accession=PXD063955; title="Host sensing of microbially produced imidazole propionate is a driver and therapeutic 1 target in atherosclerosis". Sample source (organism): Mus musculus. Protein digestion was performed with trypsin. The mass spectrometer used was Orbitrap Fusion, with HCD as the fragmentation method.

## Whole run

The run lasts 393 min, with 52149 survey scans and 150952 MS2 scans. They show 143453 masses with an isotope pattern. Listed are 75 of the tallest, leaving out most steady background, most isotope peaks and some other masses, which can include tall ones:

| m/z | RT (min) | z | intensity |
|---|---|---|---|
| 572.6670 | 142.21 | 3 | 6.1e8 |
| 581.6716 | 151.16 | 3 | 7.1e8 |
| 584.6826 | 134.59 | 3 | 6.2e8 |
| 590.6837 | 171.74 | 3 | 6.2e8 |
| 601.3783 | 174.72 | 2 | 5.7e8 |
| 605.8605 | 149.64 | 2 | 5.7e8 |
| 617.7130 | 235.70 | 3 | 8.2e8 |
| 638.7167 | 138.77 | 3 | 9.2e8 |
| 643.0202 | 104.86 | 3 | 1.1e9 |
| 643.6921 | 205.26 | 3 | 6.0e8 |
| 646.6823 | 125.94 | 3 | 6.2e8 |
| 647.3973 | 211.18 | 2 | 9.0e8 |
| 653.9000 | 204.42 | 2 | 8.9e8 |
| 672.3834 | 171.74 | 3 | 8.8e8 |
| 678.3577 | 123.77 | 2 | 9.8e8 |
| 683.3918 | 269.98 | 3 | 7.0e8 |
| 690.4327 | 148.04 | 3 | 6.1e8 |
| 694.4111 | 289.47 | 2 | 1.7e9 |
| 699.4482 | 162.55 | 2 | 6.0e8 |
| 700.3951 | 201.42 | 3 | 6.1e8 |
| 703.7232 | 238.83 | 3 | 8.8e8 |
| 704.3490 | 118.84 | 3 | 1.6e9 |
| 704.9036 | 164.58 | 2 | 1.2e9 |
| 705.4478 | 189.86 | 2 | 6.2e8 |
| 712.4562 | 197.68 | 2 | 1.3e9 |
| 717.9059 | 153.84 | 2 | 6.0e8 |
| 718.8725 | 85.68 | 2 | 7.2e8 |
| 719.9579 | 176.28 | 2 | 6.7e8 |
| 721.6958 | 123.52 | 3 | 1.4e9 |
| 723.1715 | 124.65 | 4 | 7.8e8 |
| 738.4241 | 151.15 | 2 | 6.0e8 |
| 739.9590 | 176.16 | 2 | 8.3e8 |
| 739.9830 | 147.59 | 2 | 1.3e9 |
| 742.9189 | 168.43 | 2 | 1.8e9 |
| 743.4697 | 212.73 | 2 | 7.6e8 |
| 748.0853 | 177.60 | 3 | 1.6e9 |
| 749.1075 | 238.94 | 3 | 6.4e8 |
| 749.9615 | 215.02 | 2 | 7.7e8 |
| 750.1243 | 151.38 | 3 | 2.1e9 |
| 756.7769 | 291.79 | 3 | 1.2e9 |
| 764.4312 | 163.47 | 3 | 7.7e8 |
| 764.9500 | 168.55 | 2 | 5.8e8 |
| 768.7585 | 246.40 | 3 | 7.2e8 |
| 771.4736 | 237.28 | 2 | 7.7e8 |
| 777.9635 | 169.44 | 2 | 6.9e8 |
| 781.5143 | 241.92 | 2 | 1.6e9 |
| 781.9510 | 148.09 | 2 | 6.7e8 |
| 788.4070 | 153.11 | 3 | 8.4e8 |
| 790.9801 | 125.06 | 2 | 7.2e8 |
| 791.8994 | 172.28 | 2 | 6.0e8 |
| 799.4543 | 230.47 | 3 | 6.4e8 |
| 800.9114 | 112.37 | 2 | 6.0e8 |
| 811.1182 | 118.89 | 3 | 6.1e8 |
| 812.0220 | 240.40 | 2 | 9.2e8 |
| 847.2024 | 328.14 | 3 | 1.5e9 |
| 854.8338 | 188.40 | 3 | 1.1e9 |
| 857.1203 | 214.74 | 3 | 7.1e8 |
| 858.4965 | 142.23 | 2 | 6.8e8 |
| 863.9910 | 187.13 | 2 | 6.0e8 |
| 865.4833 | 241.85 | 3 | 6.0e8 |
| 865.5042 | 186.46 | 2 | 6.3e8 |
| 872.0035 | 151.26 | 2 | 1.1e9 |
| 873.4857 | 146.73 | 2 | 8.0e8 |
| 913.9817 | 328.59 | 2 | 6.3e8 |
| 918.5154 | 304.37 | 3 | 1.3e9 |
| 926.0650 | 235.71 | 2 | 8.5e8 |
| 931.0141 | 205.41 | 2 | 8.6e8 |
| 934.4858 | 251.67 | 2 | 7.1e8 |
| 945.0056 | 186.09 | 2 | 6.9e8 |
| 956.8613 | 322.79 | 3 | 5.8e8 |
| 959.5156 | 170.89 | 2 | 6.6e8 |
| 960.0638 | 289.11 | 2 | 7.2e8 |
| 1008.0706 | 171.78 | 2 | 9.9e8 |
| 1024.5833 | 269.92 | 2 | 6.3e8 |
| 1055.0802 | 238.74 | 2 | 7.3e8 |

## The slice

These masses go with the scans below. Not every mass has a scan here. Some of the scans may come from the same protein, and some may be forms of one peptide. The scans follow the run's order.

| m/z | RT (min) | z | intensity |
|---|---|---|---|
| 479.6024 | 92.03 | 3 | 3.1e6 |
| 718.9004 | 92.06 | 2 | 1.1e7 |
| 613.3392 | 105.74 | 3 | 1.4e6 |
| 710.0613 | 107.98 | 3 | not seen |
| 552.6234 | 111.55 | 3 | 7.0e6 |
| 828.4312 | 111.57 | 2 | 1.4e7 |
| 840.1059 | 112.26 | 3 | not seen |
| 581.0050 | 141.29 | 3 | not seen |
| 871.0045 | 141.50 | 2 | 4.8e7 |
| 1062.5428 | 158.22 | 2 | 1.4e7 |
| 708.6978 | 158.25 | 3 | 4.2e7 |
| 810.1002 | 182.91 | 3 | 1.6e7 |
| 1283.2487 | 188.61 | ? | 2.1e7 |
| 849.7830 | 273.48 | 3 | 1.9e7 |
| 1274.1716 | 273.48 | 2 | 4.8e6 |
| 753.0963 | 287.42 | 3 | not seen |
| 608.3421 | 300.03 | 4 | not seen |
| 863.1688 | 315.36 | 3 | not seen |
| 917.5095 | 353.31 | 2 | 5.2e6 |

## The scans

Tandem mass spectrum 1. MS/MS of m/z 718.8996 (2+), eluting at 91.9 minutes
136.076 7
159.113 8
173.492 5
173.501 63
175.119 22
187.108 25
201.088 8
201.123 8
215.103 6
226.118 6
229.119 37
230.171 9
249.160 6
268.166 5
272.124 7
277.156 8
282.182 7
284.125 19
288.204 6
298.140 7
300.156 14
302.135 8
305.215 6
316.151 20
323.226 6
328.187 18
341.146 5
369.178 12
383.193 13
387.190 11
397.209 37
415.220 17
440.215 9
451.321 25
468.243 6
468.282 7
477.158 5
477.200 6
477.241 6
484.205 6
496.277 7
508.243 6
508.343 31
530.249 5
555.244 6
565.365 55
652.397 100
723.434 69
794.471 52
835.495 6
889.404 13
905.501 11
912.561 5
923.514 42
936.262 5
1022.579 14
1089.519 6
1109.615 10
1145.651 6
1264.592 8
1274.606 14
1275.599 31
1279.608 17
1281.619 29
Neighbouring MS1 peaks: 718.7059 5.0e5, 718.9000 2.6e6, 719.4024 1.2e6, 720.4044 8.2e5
Sequences that fit:
1. IDVSVEAASGGK(+304.21), confident
Source protein: Dihydrolipoyl dehydrogenase, mitochondrial (Dld, O08749)
Annotation:
652.397	y4
723.434	y5
565.365	y3
794.471	y6
923.514	y7
397.209	b4-H2O
229.119	b2
508.343	y2
187.108	int(VS)
451.321	y1
316.151	int(SVE)
284.125	int(DVS-H2O)
328.187	b3
415.220	b4
300.156	int(VEA)
1022.579	y8
905.501	y7-H2O
387.190	int(SVEA)
1109.615	y9
201.088	int(EA)
302.135	int(DVS)
159.113	int(VS-CO)
201.123	a2
496.277	b5-H2O
298.140	int(SVE-H2O)
272.124	int(EAA)
305.215	intact tag
215.103	int(DV)

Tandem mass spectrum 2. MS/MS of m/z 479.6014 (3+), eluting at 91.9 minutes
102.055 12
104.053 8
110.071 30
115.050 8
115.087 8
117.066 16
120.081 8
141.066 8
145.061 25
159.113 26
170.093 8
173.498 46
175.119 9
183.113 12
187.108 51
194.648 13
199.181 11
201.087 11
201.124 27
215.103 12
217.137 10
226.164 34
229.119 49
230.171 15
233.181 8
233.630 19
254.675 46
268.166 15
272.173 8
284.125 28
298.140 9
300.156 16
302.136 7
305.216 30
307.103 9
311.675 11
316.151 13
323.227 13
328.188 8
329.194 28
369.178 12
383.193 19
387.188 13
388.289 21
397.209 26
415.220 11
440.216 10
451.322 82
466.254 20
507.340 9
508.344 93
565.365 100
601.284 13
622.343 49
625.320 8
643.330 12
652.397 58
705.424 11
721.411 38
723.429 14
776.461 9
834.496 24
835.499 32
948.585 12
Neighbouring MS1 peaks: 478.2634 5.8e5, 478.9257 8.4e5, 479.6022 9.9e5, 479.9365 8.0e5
The same neutral mass as scan 1, in a different charge state and at about the same time. The peaks in common include that scan's b2, b3, b4, y1, y2, y3, y4 and y5.
Sequences that fit:
1. IDVSVEAASGGK(+304.21), confident
Source protein: Dihydrolipoyl dehydrogenase, mitochondrial (Dld, O08749)
Annotation:
565.365	y3
508.344	y2
451.322	y1
652.397	y4
187.108	int(VS)
229.119	b2
254.675	y2++
226.164	y1++
305.216	intact tag
284.125	int(DVS-H2O)
201.124	a2
159.113	int(VS-CO)
397.209	b4-H2O
145.061	int(SG)
117.066	int(SG-CO)
300.156	int(VEA)
723.429	y5
316.151	int(SVE)
387.188	int(SVEA)
643.330	b6
102.055	imm(E)
215.103	int(DV)
705.424	y5-H2O
415.220	b4
201.087	int(EA)
776.461	y6-H2O
298.140	int(SVE-H2O)
625.320	b6-H2O
328.188	b3
115.050	int(GG)
302.136	int(DVS)

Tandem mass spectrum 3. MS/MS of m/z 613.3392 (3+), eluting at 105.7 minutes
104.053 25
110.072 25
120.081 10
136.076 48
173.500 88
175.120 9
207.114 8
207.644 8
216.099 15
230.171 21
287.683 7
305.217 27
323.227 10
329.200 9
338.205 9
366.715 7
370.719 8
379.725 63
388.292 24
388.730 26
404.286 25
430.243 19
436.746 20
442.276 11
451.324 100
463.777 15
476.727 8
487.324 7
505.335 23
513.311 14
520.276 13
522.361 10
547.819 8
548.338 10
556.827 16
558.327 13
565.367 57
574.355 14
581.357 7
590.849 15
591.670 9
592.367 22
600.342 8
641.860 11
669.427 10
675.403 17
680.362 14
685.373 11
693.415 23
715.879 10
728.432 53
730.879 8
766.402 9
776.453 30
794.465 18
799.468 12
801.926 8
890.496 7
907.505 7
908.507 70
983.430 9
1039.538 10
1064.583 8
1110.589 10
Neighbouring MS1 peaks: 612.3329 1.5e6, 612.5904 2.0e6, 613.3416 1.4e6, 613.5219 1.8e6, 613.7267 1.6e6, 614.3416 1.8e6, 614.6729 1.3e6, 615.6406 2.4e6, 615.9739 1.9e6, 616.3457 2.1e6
Sequences that fit:
1. (+304.21)-VTSTTNMAYNK(+304.21), confident
Source protein: PDZ and LIM domain protein 5 (Pdlim5, Q8CI51)
Annotation:
451.324	y1
908.507	b6
565.367	y2
728.432	y3
136.076	imm(Y)
776.453	b5-H2O
305.217	intact tag
104.053	imm(M)
404.286	b1
505.335	b2
693.415	b4
592.367	b3
794.465	b5
675.403	b4-H2O
216.099	int(TN)
574.355	b3-H2O
799.468	y4
1110.589	b8
548.338	y2-NH3
890.496	b6-H2O
487.324	b2-H2O

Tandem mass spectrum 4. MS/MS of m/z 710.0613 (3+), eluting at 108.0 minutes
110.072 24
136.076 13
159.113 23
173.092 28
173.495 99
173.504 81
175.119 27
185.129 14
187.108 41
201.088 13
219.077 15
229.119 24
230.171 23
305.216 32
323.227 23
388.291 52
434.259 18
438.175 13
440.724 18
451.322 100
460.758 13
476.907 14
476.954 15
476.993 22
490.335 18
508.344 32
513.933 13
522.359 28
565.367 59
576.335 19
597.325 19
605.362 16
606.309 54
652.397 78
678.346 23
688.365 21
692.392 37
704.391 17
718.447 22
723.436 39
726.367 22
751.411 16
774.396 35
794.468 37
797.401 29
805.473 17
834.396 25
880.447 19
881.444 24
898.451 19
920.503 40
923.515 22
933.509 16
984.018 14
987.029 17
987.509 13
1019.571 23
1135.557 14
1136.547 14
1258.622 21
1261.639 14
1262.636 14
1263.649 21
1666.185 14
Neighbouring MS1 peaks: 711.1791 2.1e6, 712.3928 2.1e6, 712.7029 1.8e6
Relative to scan 1, this peptide measures about 691.38 Da heavier. The peaks in common include that scan's y1, y2, y3, y4, y5, y6 and y7. Moved by the same mass: that scan's b2 to 920.503 (b6 here), b3 to 1019.571 (b7 here).
Sequences that fit:
1. SDGK(+304.21)IDVSVEAASGGK(+304.21), confident
Source protein: Dihydrolipoyl dehydrogenase, mitochondrial (Dld, O08749)
Annotation:
451.322	y1
652.397	y4
565.367	y3
920.503	b6
723.436	y5
794.468	y6
692.392	b4
508.344	y2
305.216	intact tag
1019.571	b7
923.515	y7
718.447	int(DGK(+304.21)I)
490.335	y2-H2O
704.391	precursor-NH3+++
805.473	b5
605.362	int(DGK(+304.21))
460.758	b6++

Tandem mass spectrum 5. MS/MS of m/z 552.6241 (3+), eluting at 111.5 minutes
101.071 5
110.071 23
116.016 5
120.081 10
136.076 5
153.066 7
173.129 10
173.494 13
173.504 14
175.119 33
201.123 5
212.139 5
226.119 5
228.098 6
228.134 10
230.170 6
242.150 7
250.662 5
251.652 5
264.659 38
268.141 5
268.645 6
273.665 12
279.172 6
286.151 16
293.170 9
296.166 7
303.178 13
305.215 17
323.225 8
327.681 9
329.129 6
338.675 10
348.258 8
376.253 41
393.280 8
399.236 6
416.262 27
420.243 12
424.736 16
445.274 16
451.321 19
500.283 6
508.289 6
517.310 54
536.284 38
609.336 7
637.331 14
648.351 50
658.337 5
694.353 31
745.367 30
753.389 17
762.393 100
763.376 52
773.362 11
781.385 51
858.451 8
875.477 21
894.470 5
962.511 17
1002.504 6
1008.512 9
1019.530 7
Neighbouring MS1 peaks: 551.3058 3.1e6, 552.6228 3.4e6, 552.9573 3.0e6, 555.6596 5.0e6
Sequences that fit:
1. (+304.21)-AC(+57.02)TGSLNMTLQR, confident
Source protein: PDZ and LIM domain protein 5 (Pdlim5, Q8CI51)
Annotation:
762.393	y6
517.310	y4
763.376	b5-H2O
781.385	b5
648.351	y5
376.253	b1
536.284	b2
175.119	y1
694.353	b4
745.367	y6-NH3
416.262	y3
875.477	y7
305.215	intact tag
962.511	y8
753.389	a5
286.151	y2-NH3
637.331	b3
303.178	y2
173.129	int(SL-CO)
228.134	int(LN)
1008.512	b7
348.258	a1
858.451	y7-NH3
242.150	int(LQ)
609.336	a3
1019.530	y9
500.283	y4-NH3
508.289	a2
399.236	y3-NH3
1002.504	y9-NH3
101.071	imm(Q)
201.123	int(SL)
894.470	b6

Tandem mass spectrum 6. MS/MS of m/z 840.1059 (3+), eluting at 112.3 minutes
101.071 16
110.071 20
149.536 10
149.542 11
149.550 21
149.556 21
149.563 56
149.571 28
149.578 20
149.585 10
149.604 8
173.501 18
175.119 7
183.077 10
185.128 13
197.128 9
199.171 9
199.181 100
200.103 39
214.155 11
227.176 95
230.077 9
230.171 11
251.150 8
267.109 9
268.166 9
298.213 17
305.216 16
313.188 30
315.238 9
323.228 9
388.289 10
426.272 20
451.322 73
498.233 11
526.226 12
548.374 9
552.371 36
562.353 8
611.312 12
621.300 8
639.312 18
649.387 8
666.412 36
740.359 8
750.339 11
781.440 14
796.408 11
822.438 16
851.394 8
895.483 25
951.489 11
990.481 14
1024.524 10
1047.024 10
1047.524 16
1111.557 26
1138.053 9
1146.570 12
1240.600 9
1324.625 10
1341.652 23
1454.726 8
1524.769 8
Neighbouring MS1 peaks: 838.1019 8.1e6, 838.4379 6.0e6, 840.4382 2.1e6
Sequences that fit:
1. ILAQITGTEHLTESENDNTK(+304.21), confident
Source protein: PDZ and LIM domain protein 5 (Pdlim5, Q8CI51)
Annotation:
199.181	a2
227.176	b2
451.322	y1
200.103	int(AQ)
666.412	y3
552.371	y2
313.188	int(LAQ)
1111.557	y7
895.483	y5
1341.652	y9
426.272	b4
110.071	imm(H)
298.213	b3
305.216	intact tag
1047.524	y16++ iso1
101.071	imm(Q)
990.481	y15++
781.440	y4
185.128	int(LA)
1146.570	y18++
1024.524	y6
1047.024	y16++
1324.625	y9-NH3
1240.600	y8
267.109	int(EH)
1138.053	y18-NH3++
230.077	int(ND)
251.150	int(HL)
1454.726	y10
649.387	y3-NH3

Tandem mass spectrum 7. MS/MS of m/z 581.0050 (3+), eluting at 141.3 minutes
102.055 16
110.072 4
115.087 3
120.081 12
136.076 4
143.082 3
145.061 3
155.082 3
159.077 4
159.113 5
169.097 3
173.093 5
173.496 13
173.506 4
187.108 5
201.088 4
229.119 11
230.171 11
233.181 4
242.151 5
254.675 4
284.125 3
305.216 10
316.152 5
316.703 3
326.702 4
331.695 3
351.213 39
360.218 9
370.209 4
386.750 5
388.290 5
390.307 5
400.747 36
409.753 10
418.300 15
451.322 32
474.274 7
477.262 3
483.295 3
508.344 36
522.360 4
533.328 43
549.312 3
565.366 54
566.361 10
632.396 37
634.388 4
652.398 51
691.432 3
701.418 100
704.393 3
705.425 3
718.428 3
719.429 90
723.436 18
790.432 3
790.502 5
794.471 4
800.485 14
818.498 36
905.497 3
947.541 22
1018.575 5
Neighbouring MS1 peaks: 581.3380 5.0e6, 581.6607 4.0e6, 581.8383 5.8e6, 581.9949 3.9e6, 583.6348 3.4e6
Relative to scan 1, this peptide measures about 304.21 Da heavier. Shared peaks include scan 1's y1, y2, y3, y4, y5 and y6. Shifted by that mass: scan 1's b2 to 533.328, b3 to 632.396, b4 to 719.429.
Sequences that fit:
1. (+304.21)-IDVSVEAASGGK(+304.21), confident
Source protein: Dihydrolipoyl dehydrogenase, mitochondrial (Dld, O08749)
Annotation:
701.418	b4-H2O
719.429	b4
565.366	y3
652.398	y4
533.328	b2
632.396	b3
508.344	y2
818.498	b5
451.322	y1
947.541	b6
723.436	y5
102.055	imm(E)
418.300	b1
800.485	b5-H2O
229.119	int(VE)
305.216	intact tag
316.152	int(SVE)
390.307	a1
1018.575	b7
173.093	int(EA-CO)
187.108	int(VS)
790.502	a5
159.113	int(VS-CO)
201.088	int(EA)
159.077	int(AS)
794.471	y6
634.388	y4-H2O
254.675	y2++
326.702	y4++
705.425	y5-H2O
143.082	int(AA)
691.432	a4
145.061	int(SG)
115.087	int(AA-CO)
169.097	int(VS-H2O)
905.497	y7-H2O

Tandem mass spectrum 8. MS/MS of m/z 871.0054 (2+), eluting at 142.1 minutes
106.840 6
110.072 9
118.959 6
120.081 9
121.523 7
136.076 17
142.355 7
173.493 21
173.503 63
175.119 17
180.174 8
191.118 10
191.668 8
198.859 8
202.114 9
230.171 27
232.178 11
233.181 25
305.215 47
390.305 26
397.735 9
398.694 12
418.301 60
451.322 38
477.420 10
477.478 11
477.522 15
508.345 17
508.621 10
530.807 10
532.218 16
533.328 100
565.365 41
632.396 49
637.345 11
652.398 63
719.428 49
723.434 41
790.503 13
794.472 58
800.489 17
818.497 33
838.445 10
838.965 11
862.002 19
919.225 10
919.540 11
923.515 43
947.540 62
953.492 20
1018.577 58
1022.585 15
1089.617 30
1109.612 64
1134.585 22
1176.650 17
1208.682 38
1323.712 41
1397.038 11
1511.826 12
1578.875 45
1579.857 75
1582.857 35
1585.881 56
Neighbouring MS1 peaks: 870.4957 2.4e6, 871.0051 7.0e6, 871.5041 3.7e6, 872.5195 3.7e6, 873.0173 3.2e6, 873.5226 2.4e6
Same neutral mass as scan 7, at another charge. Recurring here: that scan's b6, b7, y1, y2, y3, y4, y5 and y6.
Sequences that fit:
1. (+304.21)-IDVSVEAASGGK(+304.21), confident
Source protein: Dihydrolipoyl dehydrogenase, mitochondrial (Dld, O08749)
Annotation:
533.328	b2
1109.612	y9
652.398	y4
947.540	b6
418.301	b1
1018.577	b7
794.472	y6
632.396	b3
719.428	b4
305.215	intact tag
923.515	y7
565.365	y3
1323.712	y11
723.434	y5
451.322	y1
1208.682	y10
818.497	b5
1089.617	b8
390.305	a1
862.002	precursor-H2O++
800.489	b5-H2O
508.345	y2
1176.650	b9
1022.585	y8
790.503	a5
919.540	a6
397.735	y6++

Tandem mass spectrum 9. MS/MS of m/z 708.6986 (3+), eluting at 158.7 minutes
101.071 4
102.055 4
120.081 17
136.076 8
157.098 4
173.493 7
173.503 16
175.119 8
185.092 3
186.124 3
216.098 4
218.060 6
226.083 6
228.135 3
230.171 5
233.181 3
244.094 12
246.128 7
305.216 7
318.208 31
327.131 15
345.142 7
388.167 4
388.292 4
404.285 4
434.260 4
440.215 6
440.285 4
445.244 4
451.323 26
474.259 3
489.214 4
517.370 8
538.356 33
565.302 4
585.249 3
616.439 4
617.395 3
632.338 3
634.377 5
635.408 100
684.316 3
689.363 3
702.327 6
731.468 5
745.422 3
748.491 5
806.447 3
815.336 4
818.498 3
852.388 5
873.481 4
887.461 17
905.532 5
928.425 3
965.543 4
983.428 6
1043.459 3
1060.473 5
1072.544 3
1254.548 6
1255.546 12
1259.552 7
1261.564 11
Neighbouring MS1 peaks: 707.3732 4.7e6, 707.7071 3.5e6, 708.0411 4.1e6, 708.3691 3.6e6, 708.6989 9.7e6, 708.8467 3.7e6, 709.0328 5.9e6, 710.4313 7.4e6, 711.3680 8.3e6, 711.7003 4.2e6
Sequences that fit:
1. NETLGGTC(+57.02)LNVGC(+57.02)IPSK(+304.21), confident
Source protein: Dihydrolipoyl dehydrogenase, mitochondrial (Dld, O08749)
Annotation:
635.408	y3
538.356	y2
318.208	y3++
451.323	y1
327.131	b3-H2O
244.094	b2
305.216	intact tag
345.142	b3
440.215	b4-H2O
226.083	b2-H2O
218.060	int(GC(+57.02))
731.468	y4-NH3
1060.473	b10
748.491	y4
102.055	imm(E)
965.543	y6
388.167	int(C(+57.02)LN)
489.214	int(TC(+57.02)LN)
815.336	b8-H2O
157.098	int(VG)
216.098	a2
928.425	b9-H2O
617.395	y3-H2O
228.135	int(LN)
1043.459	b10-NH3
185.092	int(PS)

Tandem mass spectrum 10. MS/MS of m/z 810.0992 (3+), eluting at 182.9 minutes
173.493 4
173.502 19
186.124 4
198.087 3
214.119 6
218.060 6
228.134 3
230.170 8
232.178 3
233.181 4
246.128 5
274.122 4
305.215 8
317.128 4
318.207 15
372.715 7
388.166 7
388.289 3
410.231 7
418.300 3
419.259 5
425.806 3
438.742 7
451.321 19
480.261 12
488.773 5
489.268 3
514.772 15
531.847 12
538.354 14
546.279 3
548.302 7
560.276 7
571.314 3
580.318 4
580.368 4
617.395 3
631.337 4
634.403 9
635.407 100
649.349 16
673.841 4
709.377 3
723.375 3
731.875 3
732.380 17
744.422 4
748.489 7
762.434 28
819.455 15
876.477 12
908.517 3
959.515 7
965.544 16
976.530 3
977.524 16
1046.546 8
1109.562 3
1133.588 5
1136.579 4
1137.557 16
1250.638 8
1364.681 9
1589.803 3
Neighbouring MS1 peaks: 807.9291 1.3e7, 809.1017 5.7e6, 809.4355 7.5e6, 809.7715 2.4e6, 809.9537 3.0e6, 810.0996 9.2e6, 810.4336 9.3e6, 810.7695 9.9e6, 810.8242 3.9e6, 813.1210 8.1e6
Compared with scan 9, this peptide measures about 304.20 Da heavier. Shared peaks include scan 9's y1, y2, y3, y3++, y4 and y6. Shifted by that mass: that scan's b2 to 548.302, b3 to 649.349, b10 to 1364.681.
Sequences that fit:
1. (+304.21)-NETLGGTC(+57.02)LNVGC(+57.02)IPSK(+304.21), confident
Source protein: Dihydrolipoyl dehydrogenase, mitochondrial (Dld, O08749)
Annotation:
635.407	y3
762.434	b4
451.321	y1
1137.557	b8
965.544	y6
977.524	b7
649.349	b3
318.207	y3++
819.455	b5
538.354	y2
876.477	b6
1364.681	b10
305.215	intact tag
1250.638	b9
748.489	y4
388.166	int(C(+57.02)LN)
959.515	b7-H2O
548.302	b2
218.060	int(GC(+57.02))
214.119	int(NV)
419.259	b1
246.128	int(C(+57.02)L-CO)
744.422	b4-H2O
186.124	int(NV-CO)
317.128	int(VGC(+57.02))
631.337	b3-H2O
274.122	int(C(+57.02)L)
228.134	int(LN)
617.395	y3-H2O
908.517	y5
1109.562	a8

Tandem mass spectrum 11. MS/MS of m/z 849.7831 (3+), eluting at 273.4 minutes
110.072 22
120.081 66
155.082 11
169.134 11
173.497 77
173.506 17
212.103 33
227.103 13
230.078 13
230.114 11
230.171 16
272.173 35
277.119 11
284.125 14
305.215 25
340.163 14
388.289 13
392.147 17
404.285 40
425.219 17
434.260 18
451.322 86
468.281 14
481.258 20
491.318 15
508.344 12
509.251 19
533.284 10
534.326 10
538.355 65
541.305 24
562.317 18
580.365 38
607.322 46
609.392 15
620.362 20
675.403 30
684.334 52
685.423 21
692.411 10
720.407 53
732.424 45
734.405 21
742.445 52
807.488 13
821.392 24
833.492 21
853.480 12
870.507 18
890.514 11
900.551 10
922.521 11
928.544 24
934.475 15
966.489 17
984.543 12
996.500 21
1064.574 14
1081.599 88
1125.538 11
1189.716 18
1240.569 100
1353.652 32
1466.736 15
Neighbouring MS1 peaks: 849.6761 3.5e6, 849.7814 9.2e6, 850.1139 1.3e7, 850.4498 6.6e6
Sequences that fit:
1. (+304.21)-VSENDFEDLLPNQGFSK(+304.21), confident
Source protein: Cyclin-G-associated kinase (Gak, Q99KY4)
Annotation:
1240.569	b8
1081.599	y7
451.322	y1
120.081	imm(F)
538.355	y2
742.445	y4
404.285	b1
212.103	int(PN)
1353.652	b9
305.215	intact tag
541.305	y7++
996.500	b6
734.405	b4
685.423	y3
620.362	b3
870.507	y5
392.147	int(DFE)
491.318	b2
1466.736	b10
340.163	int(PNQ)
1064.574	y7-NH3
230.078	int(ND)
853.480	y5-NH3
984.543	y6
1125.538	b7
277.119	int(FE)

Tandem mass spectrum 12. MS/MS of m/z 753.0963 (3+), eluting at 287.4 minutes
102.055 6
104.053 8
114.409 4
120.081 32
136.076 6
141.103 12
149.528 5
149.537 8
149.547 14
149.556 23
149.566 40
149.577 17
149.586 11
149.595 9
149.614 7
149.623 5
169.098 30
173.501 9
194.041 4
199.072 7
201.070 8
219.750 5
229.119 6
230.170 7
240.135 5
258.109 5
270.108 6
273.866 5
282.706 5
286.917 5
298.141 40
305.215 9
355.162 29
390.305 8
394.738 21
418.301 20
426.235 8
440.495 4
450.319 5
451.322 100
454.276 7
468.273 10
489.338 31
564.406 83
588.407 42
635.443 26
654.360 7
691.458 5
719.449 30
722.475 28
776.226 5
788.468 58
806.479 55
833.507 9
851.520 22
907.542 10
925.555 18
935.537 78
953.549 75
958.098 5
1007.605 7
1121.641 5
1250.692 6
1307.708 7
Sequences that fit:
1. (+304.21)-IAVMSFPAEGVESAIK(+304.21), confident
Source protein: Cyclin-G-associated kinase (Gak, Q99KY4)
Annotation:
451.322	y1
564.406	y2
935.537	b6-H2O
953.549	b6
788.468	b5-H2O
806.479	b5
588.407	b3
298.141	int(PAE)
120.081	imm(F)
489.338	b2
719.449	b4
169.098	int(PA)
355.162	int(PAEG)
722.475	y4
635.443	y3
851.520	y5
418.301	b1
925.555	a6
141.103	int(PA-CO)
305.215	intact tag
833.507	y5-H2O
104.053	imm(M)
390.305	a1
1007.605	y7
1307.708	b10
229.119	int(VE)
102.055	imm(E)
1250.692	b9
282.706	y2++
258.109	int(AEG)
1121.641	b8

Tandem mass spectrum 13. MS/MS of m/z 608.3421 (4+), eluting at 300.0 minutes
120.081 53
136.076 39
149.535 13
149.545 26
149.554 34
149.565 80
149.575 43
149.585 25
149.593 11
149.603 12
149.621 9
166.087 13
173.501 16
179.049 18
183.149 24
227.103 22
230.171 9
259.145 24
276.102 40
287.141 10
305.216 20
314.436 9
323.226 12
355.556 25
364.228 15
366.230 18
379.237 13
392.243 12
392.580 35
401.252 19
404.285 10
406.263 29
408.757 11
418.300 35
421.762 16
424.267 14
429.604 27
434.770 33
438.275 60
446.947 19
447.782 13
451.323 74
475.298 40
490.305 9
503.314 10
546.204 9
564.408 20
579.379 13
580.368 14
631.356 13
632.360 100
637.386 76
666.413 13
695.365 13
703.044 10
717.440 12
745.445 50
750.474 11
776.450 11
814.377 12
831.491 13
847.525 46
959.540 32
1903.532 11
Sequences that fit:
1. (+304.21)-TPEIVDLYSNFPIGEK(+304.21), confident
Source protein: Cyclin-G-associated kinase (Gak, Q99KY4)
Annotation:
632.360	b3
637.386	y3
451.323	y1
120.081	imm(F)
745.445	b4
847.525	y5
136.076	imm(Y)
959.540	b6
406.263	b1
305.216	intact tag
580.368	y2
424.267	y5++
750.474	y4
503.314	b2

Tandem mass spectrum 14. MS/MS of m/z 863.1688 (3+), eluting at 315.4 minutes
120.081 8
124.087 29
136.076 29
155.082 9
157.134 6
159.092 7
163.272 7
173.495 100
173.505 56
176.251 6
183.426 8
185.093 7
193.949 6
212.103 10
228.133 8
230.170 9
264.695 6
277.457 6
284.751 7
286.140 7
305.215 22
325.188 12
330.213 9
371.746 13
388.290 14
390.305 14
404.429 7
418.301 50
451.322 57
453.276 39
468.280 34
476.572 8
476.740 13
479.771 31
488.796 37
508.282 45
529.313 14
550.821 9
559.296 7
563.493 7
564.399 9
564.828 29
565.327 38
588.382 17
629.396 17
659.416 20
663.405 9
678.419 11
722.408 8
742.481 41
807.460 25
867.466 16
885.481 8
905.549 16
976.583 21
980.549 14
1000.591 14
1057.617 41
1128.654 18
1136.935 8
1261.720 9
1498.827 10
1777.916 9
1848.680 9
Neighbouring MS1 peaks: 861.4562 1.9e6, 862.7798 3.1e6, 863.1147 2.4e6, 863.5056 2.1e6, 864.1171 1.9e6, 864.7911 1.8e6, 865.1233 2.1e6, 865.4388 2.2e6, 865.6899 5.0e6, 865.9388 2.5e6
Sequences that fit:
1. (+304.21)-IPNIYAIGDVVAGPMLAHK(+304.21), confident
Source protein: Dihydrolipoyl dehydrogenase, mitochondrial (Dld, O08749)
Annotation:
451.322	y1
418.301	b1
742.481	b4
1057.617	y7
565.327	y8++ iso1
564.828	y8++
136.076	imm(Y)
305.215	intact tag
976.583	b6
659.416	y3
1128.654	y8
629.396	b3
588.382	y2
905.549	b5
390.305	a1
529.313	y7++
1000.591	y6
325.188	int(PNI)
1498.827	y12
330.213	y3++
1261.720	b9
228.133	int(VAG)
286.140	int(IGD)

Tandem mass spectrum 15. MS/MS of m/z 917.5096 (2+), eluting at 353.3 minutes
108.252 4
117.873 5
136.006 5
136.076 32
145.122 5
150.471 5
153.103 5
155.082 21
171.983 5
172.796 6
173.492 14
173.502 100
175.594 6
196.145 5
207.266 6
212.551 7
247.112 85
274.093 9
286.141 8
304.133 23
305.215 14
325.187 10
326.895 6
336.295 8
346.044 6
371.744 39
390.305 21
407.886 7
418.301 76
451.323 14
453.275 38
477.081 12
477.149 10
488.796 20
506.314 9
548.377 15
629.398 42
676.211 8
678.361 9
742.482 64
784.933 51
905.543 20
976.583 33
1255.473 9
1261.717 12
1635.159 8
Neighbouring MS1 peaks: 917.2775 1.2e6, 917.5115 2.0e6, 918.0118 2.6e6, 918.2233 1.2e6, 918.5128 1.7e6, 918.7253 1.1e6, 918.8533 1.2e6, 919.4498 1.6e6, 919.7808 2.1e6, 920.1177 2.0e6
Compared with scan 14, this peptide measures about 753.48 Da lighter. Recurring here: that scan's b1, b3, b4, b5, b6 and b9. Moved by the same mass: scan 14's y6 to 247.112 (y2 here), y7 to 304.133 (y3 here).
Sequences that fit:
1. (+304.21)-IPNIYAIGDVVAGPM, confident
Source protein: Dihydrolipoyl dehydrogenase, mitochondrial (Dld, O08749)
Annotation:
247.112	y2
418.301	b1
742.482	b4
629.398	b3
976.583	b6
136.076	imm(Y)
304.133	y3
155.082	int(GP)
390.305	a1
905.543	b5
305.215	intact tag
1261.717	b9
325.187	int(PNI)
286.141	int(IGD)

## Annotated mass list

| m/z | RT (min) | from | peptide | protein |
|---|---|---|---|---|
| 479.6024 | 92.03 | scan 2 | IDVSVEAASGGK(+304.21) | Dld |
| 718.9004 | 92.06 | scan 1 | IDVSVEAASGGK(+304.21) | Dld |
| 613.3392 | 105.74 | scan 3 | (+304.21)-VTSTTNMAYNK(+304.21) | Pdlim5 |
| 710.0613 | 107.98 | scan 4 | SDGK(+304.21)IDVSVEAASGGK(+304.21) | Dld |
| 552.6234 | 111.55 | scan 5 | (+304.21)-AC(+57.02)TGSLNMTLQR | Pdlim5 |
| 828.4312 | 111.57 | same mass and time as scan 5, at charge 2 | (+304.21)-AC(+57.02)TGSLNMTLQR | Pdlim5 |
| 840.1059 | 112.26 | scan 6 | ILAQITGTEHLTESENDNTK(+304.21) | Pdlim5 |
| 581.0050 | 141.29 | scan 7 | (+304.21)-IDVSVEAASGGK(+304.21) | Dld |
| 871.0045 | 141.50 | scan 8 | (+304.21)-IDVSVEAASGGK(+304.21) | Dld |
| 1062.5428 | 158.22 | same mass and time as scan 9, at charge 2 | NETLGGTC(+57.02)LNVGC(+57.02)IPSK(+304.21) | Dld |
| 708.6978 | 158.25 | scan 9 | NETLGGTC(+57.02)LNVGC(+57.02)IPSK(+304.21) | Dld |
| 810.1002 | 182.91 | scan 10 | (+304.21)-NETLGGTC(+57.02)LNVGC(+57.02)IPSK(+304.21) | Dld |
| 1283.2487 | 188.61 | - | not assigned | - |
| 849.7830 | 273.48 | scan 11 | (+304.21)-VSENDFEDLLPNQGFSK(+304.21) | Gak |
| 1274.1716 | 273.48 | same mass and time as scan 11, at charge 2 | (+304.21)-VSENDFEDLLPNQGFSK(+304.21) | Gak |
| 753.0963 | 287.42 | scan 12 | (+304.21)-IAVMSFPAEGVESAIK(+304.21) | Gak |
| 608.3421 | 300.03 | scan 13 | (+304.21)-TPEIVDLYSNFPIGEK(+304.21) | Gak |
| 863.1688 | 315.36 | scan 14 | (+304.21)-IPNIYAIGDVVAGPMLAHK(+304.21) | Dld |
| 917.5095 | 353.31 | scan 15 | (+304.21)-IPNIYAIGDVVAGPM | Dld |

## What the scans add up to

- Scans 1, 2, 4, 7, 8, 9, 10, 14 and 15: 5 peptides of Dihydrolipoyl dehydrogenase, mitochondrial (Dld, O08749). These scans cover residues 73-89, 285-300 and 347-365 of its 509 residues.
- Scans 3, 5 and 6: 3 peptides of PDZ and LIM domain protein 5 (Pdlim5, Q8CI51). These scans cover residues 72-83, 117-127 and 285-304 of its 591 residues.
- Scans 11, 12 and 13: 3 peptides of Cyclin-G-associated kinase (Gak, Q99KY4). These scans cover residues 228-243, 415-430 and 1170-1186 of its 1305 residues.